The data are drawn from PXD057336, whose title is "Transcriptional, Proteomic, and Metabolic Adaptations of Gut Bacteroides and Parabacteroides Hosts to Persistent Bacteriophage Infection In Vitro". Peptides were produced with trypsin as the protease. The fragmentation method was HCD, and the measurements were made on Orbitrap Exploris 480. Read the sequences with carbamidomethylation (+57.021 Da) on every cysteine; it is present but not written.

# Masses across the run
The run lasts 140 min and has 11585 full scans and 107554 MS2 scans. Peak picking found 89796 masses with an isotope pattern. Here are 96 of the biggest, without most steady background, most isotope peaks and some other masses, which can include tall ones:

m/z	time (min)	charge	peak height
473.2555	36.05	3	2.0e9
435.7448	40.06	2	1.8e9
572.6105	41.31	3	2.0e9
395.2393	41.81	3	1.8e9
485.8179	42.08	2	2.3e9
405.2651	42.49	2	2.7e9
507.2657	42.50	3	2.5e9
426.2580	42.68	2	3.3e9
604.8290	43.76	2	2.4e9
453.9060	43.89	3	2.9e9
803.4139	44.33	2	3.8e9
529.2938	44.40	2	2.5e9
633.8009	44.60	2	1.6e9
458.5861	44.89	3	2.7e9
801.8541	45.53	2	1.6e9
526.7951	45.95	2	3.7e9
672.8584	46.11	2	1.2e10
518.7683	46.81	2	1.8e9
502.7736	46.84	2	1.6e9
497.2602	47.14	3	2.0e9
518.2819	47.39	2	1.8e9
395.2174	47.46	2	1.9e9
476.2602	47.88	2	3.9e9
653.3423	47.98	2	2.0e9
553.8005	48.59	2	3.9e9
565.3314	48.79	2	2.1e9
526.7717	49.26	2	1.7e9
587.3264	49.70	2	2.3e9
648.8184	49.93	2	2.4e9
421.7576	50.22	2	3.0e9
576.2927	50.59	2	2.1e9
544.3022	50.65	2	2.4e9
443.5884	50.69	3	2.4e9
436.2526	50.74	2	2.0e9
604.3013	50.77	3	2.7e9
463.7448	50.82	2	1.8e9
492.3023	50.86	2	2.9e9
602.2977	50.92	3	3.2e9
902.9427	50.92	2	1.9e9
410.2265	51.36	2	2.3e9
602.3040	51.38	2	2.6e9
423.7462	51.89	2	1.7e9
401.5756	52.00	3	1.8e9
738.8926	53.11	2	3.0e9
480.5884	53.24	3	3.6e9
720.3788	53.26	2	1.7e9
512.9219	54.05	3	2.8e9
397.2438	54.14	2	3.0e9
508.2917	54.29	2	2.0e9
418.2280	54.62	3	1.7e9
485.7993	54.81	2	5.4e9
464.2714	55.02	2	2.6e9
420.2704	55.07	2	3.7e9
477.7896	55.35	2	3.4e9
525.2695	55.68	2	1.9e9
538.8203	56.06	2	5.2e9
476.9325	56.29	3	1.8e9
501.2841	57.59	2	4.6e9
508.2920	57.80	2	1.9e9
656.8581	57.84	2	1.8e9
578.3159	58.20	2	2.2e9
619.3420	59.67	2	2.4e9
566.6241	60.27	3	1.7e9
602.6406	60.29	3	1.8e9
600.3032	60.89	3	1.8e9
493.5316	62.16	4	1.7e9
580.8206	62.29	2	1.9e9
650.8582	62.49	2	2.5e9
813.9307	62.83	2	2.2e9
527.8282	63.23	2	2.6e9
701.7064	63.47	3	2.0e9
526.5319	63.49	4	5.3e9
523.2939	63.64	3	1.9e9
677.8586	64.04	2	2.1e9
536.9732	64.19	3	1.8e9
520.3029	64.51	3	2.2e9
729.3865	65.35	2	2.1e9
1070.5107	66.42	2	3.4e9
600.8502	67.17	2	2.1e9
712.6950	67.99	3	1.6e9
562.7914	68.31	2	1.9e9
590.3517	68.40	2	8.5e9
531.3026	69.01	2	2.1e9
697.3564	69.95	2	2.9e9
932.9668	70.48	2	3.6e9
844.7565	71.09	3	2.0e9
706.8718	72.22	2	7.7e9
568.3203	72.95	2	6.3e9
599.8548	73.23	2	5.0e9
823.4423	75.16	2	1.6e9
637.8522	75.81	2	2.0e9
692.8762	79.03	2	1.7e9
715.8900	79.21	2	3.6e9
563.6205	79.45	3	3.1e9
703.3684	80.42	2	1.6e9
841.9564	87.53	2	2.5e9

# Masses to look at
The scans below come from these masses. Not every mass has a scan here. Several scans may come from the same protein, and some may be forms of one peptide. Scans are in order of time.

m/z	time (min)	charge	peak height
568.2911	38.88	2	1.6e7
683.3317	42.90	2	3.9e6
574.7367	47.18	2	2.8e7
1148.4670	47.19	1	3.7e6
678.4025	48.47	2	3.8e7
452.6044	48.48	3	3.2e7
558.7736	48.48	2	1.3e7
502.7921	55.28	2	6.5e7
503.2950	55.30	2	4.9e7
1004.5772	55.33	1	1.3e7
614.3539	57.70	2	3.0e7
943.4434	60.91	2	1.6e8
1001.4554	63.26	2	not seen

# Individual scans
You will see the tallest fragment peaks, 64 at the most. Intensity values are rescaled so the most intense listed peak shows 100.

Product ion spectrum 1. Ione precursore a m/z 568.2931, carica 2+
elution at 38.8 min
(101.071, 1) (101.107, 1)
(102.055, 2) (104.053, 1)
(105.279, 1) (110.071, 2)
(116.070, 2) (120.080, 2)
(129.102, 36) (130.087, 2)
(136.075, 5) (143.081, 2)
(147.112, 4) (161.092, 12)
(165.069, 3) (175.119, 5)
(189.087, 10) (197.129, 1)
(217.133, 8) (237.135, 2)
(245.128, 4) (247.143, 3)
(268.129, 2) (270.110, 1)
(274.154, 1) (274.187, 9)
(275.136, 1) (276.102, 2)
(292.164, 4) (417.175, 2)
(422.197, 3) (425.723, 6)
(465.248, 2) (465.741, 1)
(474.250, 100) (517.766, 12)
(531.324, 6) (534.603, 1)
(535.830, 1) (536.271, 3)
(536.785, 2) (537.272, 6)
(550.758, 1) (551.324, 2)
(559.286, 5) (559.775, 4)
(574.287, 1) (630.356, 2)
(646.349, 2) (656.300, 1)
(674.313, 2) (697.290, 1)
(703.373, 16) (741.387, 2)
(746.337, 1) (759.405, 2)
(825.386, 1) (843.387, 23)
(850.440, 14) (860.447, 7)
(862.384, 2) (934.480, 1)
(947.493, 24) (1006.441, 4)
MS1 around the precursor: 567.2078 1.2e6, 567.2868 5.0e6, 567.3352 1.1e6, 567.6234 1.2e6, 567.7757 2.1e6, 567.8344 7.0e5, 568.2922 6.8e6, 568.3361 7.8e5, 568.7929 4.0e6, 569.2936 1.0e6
Fragment matches:
101.107 imm K
102.055 imm E
120.080 imm F
161.092 a2
175.119 y1
189.087 b2
217.133 PF-CO internal
245.128 PF internal
268.129 b3-H2O
274.187 y2
417.175 PFGD internal
425.723 y7²⁺
465.248 y8-H2O²⁺
465.741 y8-NH3²⁺
474.250 y8²⁺
517.766 y9²⁺
531.324 y4
559.286 parent-H2O²⁺
559.775 parent-NH3²⁺
646.349 y5
674.313 PFGDKE internal
703.373 y6
850.440 y7
862.384 b8
947.493 y8
Ranking:
* TSPFGDKEVR, probability 0.99
Source protein: NigD-like protein (BILFYP9_04462, A0A6N2XA68, Bacteroides intestinalis)

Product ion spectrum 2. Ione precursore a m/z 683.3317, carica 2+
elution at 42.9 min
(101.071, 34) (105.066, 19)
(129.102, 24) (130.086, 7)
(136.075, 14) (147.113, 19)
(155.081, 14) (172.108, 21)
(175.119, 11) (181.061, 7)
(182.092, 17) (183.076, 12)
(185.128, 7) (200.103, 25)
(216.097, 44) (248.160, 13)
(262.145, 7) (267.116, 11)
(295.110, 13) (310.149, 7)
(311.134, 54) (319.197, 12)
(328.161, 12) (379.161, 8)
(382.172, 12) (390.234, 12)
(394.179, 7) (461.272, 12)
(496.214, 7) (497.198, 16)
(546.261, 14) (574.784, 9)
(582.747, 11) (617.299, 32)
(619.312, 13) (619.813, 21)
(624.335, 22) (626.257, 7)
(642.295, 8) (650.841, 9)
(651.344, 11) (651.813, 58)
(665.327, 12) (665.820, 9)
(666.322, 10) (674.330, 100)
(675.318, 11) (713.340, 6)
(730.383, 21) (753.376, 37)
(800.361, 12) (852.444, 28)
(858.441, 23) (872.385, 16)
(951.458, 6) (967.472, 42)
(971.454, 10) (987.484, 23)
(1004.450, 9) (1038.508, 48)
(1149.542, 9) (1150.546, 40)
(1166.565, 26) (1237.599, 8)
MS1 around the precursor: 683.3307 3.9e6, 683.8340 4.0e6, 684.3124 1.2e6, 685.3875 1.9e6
Fragment matches:
101.071 a1
129.102 y1-H2O
130.086 y1-NH3
136.075 imm Y
147.113 y1
172.108 a2
182.092 b2-H2O
183.076 b2-NH3
200.103 b2
248.160 y2
310.149 b3-H2O
311.134 b3-NH3
319.197 y3
328.161 b3
382.172 b4-NH3
390.234 y4
461.272 y5
496.214 b5-H2O
497.198 b5-NH3
574.784 y11-H2O²⁺
619.312 y12²⁺
624.335 y6
674.330 parent-H2O²⁺
753.376 y7
852.444 y8
967.472 y9
1038.508 y10
1149.542 y11-NH3
1166.565 y11
1237.599 y12
Ranking:
* QAQADVEYAAATK, probability 0.99
Source protein: ATP-dependent RecD-like DNA helicase (recD2_4, A0A6N2WBT8, Bacteroides intestinalis)

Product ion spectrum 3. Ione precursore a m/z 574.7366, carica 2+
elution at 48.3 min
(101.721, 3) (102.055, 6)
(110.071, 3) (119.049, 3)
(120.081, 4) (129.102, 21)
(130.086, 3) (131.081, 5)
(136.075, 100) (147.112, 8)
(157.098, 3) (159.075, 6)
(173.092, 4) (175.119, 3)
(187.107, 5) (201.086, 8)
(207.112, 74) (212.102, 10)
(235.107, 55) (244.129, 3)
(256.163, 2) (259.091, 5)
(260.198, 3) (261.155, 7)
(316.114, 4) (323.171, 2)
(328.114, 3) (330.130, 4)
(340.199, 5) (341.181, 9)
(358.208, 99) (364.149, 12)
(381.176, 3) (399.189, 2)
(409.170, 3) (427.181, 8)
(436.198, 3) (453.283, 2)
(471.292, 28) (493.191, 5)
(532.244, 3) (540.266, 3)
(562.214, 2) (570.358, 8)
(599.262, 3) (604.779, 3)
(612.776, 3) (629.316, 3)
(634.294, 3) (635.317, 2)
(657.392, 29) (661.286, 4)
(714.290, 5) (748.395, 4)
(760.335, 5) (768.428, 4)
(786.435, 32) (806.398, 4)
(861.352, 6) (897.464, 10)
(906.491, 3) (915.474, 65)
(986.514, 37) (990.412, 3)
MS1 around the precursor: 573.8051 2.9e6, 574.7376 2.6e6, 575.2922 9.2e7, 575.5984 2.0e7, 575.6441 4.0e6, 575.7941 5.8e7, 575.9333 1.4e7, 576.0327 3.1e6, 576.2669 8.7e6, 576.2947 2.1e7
Fragment matches:
102.055 imm E
120.081 imm F
131.081 a2
136.075 imm Y
159.075 b2
175.119 y1
436.198 y3
599.262 y4
714.290 y5
861.352 y6
990.412 y7
Ranking:
* SAEFDYCTR, probability 0.99
Source protein: NigD-like protein (BILFYP9_04462, A0A6N2XA68, Bacteroides intestinalis)
Another precursor seems to contribute: YAEESVLPNK, 2+, precursor 575.29. Ions: y1 147.112, b2 235.107, y2 261.155, y3 358.208, b3 364.149, y4 471.292, b4 493.191, y5 570.358, y6 657.392, y7 786.435, y8 915.474, y9 986.514

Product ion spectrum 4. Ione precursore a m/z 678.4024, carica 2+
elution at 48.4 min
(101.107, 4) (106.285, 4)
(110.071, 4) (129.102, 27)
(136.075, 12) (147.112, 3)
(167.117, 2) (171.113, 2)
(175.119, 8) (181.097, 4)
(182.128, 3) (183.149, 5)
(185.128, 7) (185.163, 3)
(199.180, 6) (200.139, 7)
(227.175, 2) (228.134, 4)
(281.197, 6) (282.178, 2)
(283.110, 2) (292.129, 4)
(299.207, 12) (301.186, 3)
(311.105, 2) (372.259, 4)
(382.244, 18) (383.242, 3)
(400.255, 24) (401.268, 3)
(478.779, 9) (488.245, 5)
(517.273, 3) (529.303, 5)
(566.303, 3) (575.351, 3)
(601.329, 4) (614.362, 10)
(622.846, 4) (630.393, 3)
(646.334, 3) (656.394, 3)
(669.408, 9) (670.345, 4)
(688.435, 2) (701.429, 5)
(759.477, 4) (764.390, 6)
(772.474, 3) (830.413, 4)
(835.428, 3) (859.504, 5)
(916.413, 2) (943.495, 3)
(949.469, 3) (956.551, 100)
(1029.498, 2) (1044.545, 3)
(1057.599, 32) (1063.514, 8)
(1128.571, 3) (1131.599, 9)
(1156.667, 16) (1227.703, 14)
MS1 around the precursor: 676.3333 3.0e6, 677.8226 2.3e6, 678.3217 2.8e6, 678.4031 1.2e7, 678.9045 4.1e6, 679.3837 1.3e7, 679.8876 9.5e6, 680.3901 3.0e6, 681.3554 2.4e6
Fragment matches:
101.107 a1
171.113 AV internal
175.119 y1
182.128 b2-H2O
185.128 AI internal
200.139 b2
281.197 b3-H2O
282.178 b3-NH3
299.207 b3
372.259 a4
382.244 b4-H2O
400.255 b4
478.779 y10²⁺
529.303 y11²⁺
614.362 y13²⁺
630.393 y6
701.429 y7
772.474 y8
859.504 y9
956.551 y10
1057.599 y11
1156.667 y12
1227.703 y13
Ranking:
* KAVTPSAAAITAVR, probability 0.99
Source protein: NigD-like protein (BILFYP9_04462, A0A6N2XA68, Bacteroides intestinalis)
Another precursor seems to contribute: YQNNAYLSPER, 2+, precursor 677.82. Ions: b2 292.129, y4 488.245, y5 601.329, y6 764.390, y7 835.428, y8 949.469, y9 1063.514

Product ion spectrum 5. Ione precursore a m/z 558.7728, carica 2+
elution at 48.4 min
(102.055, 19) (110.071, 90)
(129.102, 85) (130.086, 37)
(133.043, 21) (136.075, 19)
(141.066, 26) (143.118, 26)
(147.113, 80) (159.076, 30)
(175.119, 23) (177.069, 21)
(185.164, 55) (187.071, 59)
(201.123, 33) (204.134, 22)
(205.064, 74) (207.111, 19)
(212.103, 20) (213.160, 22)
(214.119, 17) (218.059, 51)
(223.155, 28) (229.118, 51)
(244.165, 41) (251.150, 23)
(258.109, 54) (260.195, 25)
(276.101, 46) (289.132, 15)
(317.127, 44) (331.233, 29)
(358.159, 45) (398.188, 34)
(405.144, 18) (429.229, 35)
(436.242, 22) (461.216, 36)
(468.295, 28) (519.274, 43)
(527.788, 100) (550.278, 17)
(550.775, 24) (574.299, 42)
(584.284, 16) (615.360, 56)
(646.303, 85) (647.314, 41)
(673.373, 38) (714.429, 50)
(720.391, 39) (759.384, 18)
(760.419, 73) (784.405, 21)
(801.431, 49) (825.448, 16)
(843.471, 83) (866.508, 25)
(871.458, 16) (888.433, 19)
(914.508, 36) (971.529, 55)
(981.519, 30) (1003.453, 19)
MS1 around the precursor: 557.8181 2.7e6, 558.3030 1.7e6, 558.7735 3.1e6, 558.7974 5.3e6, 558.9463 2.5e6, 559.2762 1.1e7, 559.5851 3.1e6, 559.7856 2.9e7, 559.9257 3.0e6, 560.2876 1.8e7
Fragment matches:
102.055 imm E
129.102 y1-H2O
130.086 y1-NH3
147.113 y1
201.123 a2
204.134 y2
229.118 b2
358.159 b3
550.278 b5-H2O
646.303 y6
759.384 y7
888.433 y8
1003.453 y9
Ranking:
* LDELPDTEGK, probability 0.99
Source protein: NigD-like protein (BILFYP9_04462, A0A6N2XA68, Bacteroides intestinalis)
Another precursor seems to contribute: CGVQVIGCPK, 2+, precursor 559.28. Ions: b2 218.059, y2 244.165, b3 317.127, y4 461.216, y5 574.299, y6 673.373, y7 801.431

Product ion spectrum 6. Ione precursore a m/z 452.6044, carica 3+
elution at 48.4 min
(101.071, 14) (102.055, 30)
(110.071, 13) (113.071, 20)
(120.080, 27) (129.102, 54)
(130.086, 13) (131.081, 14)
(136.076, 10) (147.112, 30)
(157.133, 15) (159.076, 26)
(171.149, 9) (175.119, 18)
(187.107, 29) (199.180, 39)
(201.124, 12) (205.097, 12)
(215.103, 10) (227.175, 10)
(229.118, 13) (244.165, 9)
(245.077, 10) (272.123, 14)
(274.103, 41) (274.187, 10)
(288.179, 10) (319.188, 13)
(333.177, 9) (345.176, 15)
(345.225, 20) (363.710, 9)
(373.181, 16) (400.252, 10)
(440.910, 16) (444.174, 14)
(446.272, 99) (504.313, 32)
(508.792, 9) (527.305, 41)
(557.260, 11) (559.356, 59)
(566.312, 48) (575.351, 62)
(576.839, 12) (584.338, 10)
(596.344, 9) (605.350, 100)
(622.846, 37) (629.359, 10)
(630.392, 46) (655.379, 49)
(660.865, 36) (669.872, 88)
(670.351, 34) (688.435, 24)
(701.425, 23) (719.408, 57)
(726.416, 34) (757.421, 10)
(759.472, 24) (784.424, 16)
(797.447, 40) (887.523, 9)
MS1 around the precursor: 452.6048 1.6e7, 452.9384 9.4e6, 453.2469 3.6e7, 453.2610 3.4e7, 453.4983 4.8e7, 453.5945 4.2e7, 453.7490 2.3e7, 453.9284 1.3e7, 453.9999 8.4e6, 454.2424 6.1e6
The same neutral mass as scan 4, at another charge and at about the same time. Shared peaks include that scan's b4, y1, y6 and y7.
Fragment matches:
175.119 y1
274.187 y2
319.188 b7-H2O²⁺
345.225 y3
363.710 b8²⁺
400.252 b4
446.272 y4
559.356 y5
584.338 b6
605.350 y13-H2O²⁺
630.392 y6
655.379 b7
701.425 y7
726.416 b8
797.447 b9
Ranking:
* KAVTPSAAAITAVR, probability 0.99
Source protein: NigD-like protein (BILFYP9_04462, A0A6N2XA68, Bacteroides intestinalis)
Another precursor seems to contribute: ILDEQAIAGATKK, 3+, precursor 453.26. Ions: y1 147.112, b2 227.175, y5 504.313, y6 575.351, y7 688.435, y8 759.472, y9 887.523

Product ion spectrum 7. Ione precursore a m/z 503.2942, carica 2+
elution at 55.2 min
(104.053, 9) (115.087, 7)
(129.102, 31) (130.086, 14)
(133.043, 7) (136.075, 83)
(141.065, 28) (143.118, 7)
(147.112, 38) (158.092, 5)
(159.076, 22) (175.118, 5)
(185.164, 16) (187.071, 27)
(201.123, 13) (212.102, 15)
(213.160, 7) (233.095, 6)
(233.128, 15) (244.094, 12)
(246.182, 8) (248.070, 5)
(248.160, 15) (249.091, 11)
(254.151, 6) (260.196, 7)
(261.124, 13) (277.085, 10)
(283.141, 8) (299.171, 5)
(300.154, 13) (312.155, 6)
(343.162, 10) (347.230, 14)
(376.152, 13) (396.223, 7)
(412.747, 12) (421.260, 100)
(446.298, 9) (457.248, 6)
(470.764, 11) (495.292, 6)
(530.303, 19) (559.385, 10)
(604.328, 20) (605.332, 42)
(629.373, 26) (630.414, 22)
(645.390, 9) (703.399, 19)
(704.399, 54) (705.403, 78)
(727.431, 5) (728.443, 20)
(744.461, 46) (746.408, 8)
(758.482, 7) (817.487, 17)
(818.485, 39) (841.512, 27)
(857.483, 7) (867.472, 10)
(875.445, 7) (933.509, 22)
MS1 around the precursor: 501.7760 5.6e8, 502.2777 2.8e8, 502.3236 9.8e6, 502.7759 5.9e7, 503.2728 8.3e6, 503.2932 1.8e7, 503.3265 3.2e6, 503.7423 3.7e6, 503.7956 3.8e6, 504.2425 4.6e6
Fragment matches:
129.102 y1-H2O
130.086 y1-NH3
136.075 imm Y
147.112 y1
233.128 a2
246.182 y2
261.124 b2
283.141 PNA internal
299.171 NAL internal
347.230 y3
396.223 PNAL internal
412.747 y8-NH3²⁺
421.260 y8²⁺
446.298 y4
495.292 PNALV internal
559.385 y5
630.414 y6
727.431 y7-NH3
744.461 y7
841.512 y8
Ranking:
* YPNALVTVK isolated at M+1, probability 0.99
Source protein: NigD-like protein (BILFYP9_04462, A0A6N2XA68, Bacteroides intestinalis)

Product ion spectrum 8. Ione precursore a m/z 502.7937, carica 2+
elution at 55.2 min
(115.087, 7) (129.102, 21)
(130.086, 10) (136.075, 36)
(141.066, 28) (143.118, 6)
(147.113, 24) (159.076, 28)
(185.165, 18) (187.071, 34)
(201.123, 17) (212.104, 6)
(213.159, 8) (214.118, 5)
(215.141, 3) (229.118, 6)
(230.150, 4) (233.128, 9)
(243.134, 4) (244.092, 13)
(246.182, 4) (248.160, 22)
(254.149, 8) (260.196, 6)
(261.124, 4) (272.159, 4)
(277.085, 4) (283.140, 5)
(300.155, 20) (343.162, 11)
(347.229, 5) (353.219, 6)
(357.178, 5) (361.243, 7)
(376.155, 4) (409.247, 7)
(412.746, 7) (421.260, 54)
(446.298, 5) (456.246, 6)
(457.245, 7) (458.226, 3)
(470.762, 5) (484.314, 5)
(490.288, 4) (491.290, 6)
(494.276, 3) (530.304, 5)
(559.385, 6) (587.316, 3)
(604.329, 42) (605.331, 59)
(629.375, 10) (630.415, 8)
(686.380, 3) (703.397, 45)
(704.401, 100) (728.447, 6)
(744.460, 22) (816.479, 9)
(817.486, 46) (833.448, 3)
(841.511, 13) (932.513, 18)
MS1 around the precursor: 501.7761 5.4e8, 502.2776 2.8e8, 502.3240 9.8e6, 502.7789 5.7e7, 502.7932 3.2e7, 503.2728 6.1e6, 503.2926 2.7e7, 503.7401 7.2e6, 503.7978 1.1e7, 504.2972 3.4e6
Fragment matches:
129.102 y1-H2O
130.086 y1-NH3
136.075 imm Y
147.113 y1
215.141 y4-NH3²⁺
233.128 a2
246.182 y2
261.124 b2
283.140 PNA internal
347.229 y3
412.746 y8-NH3²⁺
421.260 y8²⁺
446.298 y4
494.276 parent-NH3²⁺
559.385 y5
630.415 y6
744.460 y7
841.511 y8
Ranking:
* YPNALVTVK, probability 0.99
Source protein: NigD-like protein (BILFYP9_04462, A0A6N2XA68, Bacteroides intestinalis)
Another precursor seems to contribute: ADIVNEITK, 2+, precursor 501.78. Ions: b2 187.071, y2 248.160, b3 300.155, y3 361.243, y4 490.288, y5 604.329, y6 703.397, y7 816.479

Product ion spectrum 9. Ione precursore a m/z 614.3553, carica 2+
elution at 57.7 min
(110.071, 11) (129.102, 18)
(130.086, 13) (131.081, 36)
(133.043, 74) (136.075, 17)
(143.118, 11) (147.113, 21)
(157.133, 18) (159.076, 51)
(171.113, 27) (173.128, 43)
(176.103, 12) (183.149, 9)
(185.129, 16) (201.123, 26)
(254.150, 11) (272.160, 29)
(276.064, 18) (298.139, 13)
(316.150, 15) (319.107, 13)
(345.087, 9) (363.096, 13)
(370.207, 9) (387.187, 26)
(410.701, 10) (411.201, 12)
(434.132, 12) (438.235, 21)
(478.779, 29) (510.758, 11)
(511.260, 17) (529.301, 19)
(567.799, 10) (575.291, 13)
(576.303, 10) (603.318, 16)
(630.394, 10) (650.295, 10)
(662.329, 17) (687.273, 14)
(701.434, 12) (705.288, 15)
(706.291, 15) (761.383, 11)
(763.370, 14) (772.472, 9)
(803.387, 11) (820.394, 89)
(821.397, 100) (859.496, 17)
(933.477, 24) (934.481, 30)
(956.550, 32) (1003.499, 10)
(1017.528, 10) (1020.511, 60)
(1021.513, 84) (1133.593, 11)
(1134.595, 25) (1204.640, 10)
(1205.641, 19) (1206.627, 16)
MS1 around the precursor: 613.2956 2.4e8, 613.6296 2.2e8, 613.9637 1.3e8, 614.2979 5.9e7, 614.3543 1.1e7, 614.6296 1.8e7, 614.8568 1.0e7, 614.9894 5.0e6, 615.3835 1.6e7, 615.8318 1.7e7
Against scan 4, this peptide measures about 128.09 Da lighter. Shared peaks include scan 4's y6, y7, y8, y9, y10, y10²⁺ and y11²⁺. Moved by the same mass: that scan's b3 to 171.113 (b2 here), b4 to 272.160 (b3 here).
Fragment matches:
143.118 a2
171.113 b2
254.150 b3-H2O
272.160 b3
438.235 b5-H2O
478.779 y10²⁺
529.301 y11²⁺
630.394 y6
701.434 y7
772.472 y8
859.496 y9
956.550 y10
Ranking:
* AVTPSAAAITAVR, probability 0.99
Source protein: NigD-like protein (BILFYP9_04462, A0A6N2XA68, Bacteroides intestinalis)
Another precursor seems to contribute: TGCDSLAISIGTSHGAYK, 3+, precursor 613.30. Ions: y1 147.113, b2 159.076, b3 319.107, b4 434.132, y5 575.291, y6 662.329, b7 705.288, y7 763.370, y8 820.394, y9 933.477, y10 1020.511, y11 1133.593

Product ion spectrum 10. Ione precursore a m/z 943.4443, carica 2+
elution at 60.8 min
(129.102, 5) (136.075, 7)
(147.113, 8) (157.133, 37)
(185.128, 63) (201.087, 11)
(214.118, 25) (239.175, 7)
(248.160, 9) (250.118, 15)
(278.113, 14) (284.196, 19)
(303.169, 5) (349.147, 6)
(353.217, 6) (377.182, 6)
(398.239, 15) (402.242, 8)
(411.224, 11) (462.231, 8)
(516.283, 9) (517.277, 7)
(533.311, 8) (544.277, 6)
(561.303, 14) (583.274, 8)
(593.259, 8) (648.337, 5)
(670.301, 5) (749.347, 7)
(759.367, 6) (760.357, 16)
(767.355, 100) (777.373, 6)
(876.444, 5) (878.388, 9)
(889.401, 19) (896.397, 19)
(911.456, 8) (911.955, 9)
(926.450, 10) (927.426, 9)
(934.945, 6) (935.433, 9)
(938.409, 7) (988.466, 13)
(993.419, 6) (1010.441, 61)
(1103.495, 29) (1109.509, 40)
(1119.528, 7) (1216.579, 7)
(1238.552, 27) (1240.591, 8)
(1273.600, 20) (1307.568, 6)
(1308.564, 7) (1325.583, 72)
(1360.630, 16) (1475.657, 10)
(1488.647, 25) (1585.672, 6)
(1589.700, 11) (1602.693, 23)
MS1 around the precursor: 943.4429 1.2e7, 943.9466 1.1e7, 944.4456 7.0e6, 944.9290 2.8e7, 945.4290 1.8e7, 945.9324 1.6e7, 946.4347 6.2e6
Fragment matches:
129.102 y1-H2O
136.075 imm Y
147.113 y1
157.133 a2
185.128 b2
214.118 VN internal
248.160 y2
250.118 NY-CO internal
278.113 NY internal
284.196 b3
377.182 VNY internal
398.239 b4
411.224 y3
533.311 a5
544.277 b5-NH3
561.303 b5
583.274 y5
648.337 b6
670.301 y6
749.347 y7-H2O
759.367 b7-H2O
760.357 b7-NH3
767.355 y7
777.373 b7
876.444 b8
878.388 y8-H2O
896.397 y8
993.419 y9-NH3
1010.441 y9
1109.509 y10
1119.528 b10
1216.579 b11
1238.552 y11
1307.568 y12-H2O
1308.564 y12-NH3
1325.583 y12
1360.630 b13
1475.657 b14
1488.647 y13
1585.672 y14-NH3
1602.693 y14
Ranking:
* ALVNYSEVNEPSGDYTK, probability 0.99
Source protein: NigD-like protein (BILFYP9_04462, A0A6N2XA68, Bacteroides intestinalis)

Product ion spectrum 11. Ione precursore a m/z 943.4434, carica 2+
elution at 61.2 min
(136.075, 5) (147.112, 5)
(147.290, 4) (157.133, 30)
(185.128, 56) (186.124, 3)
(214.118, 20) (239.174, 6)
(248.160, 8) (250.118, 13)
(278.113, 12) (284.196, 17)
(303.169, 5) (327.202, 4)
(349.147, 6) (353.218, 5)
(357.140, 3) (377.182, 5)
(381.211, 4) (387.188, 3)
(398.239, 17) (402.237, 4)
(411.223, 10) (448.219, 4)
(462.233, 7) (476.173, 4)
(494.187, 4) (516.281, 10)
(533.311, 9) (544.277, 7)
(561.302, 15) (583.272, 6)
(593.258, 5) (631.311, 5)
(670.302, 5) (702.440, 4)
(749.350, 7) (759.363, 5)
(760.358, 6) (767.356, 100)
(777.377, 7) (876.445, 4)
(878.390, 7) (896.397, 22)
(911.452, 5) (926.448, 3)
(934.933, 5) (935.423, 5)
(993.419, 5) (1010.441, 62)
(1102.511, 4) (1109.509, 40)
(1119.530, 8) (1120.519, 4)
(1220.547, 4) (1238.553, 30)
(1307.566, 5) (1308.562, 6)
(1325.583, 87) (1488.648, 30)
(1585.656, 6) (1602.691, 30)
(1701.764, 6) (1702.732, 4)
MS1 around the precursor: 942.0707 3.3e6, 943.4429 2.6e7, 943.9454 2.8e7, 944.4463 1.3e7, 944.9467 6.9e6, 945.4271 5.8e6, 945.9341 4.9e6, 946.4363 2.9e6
The same precursor as scan 10 and at about the same time. Recurring here: scan 10's y7, y8, y9, y10, y11, y12, y13 and y14.
Fragment matches:
136.075 imm Y
147.112 y1
157.133 a2
185.128 b2
186.124 VN-CO internal
214.118 VN internal
248.160 y2
250.118 NY-CO internal
278.113 NY internal
284.196 b3
327.202 LVN internal
357.140 PSGD internal
377.182 VNY internal
381.211 b4-NH3
398.239 b4
411.223 y3
494.187 NYSE internal
533.311 a5
544.277 b5-NH3
561.302 b5
583.272 y5
631.311 b6-NH3
670.302 y6
749.350 y7-H2O
759.363 b7-H2O
767.356 y7
777.377 b7
876.445 b8
878.390 y8-H2O
896.397 y8
934.933 parent-NH3²⁺
993.419 y9-NH3
1010.441 y9
1102.511 b10-NH3
1109.509 y10
1119.530 b10
1220.547 y11-H2O
1238.553 y11
1307.566 y12-H2O
1308.562 y12-NH3
1325.583 y12
1488.648 y13
1585.656 y14-NH3
1602.691 y14
1701.764 y15
Ranking:
* ALVNYSEVNEPSGDYTK, probability 0.99
Source protein: NigD-like protein (BILFYP9_04462, A0A6N2XA68, Bacteroides intestinalis)

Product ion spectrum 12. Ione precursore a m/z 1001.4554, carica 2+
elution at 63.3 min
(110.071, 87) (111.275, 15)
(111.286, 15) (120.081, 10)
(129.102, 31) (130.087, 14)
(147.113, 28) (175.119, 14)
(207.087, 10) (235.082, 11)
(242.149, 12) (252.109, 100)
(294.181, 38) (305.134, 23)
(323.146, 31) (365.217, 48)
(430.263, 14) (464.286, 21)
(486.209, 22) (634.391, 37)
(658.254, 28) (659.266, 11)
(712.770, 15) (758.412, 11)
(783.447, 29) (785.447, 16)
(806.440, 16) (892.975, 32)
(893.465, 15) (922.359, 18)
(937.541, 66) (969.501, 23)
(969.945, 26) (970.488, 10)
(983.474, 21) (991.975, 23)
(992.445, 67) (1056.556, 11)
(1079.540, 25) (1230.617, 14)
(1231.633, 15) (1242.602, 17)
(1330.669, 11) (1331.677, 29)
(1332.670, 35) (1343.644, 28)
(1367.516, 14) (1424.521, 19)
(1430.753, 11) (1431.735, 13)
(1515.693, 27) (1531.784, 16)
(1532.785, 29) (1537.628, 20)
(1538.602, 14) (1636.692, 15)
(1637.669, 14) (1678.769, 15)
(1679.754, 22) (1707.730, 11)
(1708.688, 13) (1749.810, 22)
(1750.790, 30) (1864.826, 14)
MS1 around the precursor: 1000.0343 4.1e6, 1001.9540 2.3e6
Fragment matches:
110.071 imm H
120.081 imm F
129.102 y1-H2O
130.087 y1-NH3
147.113 y1
235.082 b2-NH3
252.109 b2
294.181 y2
305.134 b3-H2O
323.146 b3
365.217 y3
464.286 y4
486.209 b4
634.391 y6
658.254 b6
712.770 b14²⁺
806.440 y8
922.359 b8
992.445 parent-NH3²⁺
1079.540 y11
1242.602 y12
1343.644 y13
1367.516 b13
1424.521 b14
1515.693 y15
1537.628 b15
1636.692 b16
1678.769 y16
1707.730 b17
1749.810 y17
Ranking:
* HNAYGDTYGSEGDGLVAFK isolated at M+1, probability 0.99
Source protein: NigD-like protein (BILFYP9_04462, A0A6N2XA68, Bacteroides intestinalis)

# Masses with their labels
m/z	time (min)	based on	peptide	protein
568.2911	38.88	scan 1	TSPFGDKEVR	NigD-like protein (A0A6N2XA68)
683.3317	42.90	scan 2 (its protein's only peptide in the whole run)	QAQADVEYAAATK	ATP-dependent RecD-like DNA helicase (A0A6N2WBT8) (rests on one peptide)
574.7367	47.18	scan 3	SAEFDYCTR	NigD-like protein (A0A6N2XA68)
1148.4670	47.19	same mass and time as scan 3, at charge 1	SAEFDYCTR	NigD-like protein (A0A6N2XA68)
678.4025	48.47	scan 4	KAVTPSAAAITAVR	NigD-like protein (A0A6N2XA68)
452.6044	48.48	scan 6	KAVTPSAAAITAVR	NigD-like protein (A0A6N2XA68)
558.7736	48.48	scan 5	LDELPDTEGK	NigD-like protein (A0A6N2XA68)
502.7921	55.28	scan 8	YPNALVTVK	NigD-like protein (A0A6N2XA68)
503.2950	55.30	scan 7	YPNALVTVK isolated at M+1	NigD-like protein (A0A6N2XA68)
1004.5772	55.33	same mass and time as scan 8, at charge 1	YPNALVTVK	NigD-like protein (A0A6N2XA68)
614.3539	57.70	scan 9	AVTPSAAAITAVR	NigD-like protein (A0A6N2XA68)
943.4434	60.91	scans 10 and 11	ALVNYSEVNEPSGDYTK	NigD-like protein (A0A6N2XA68)
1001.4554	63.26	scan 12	HNAYGDTYGSEGDGLVAFK isolated at M+1	NigD-like protein (A0A6N2XA68)

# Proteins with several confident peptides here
- Scans 1, 3, 4, 5, 6, 7, 8, 9, 10, 11 and 12: 8 peptides of NigD-like protein (BILFYP9_04462, A0A6N2XA68, Bacteroides intestinalis). These scans cover residues 47-55, 79-105, 186-214 and 230-252 of its 258 residues.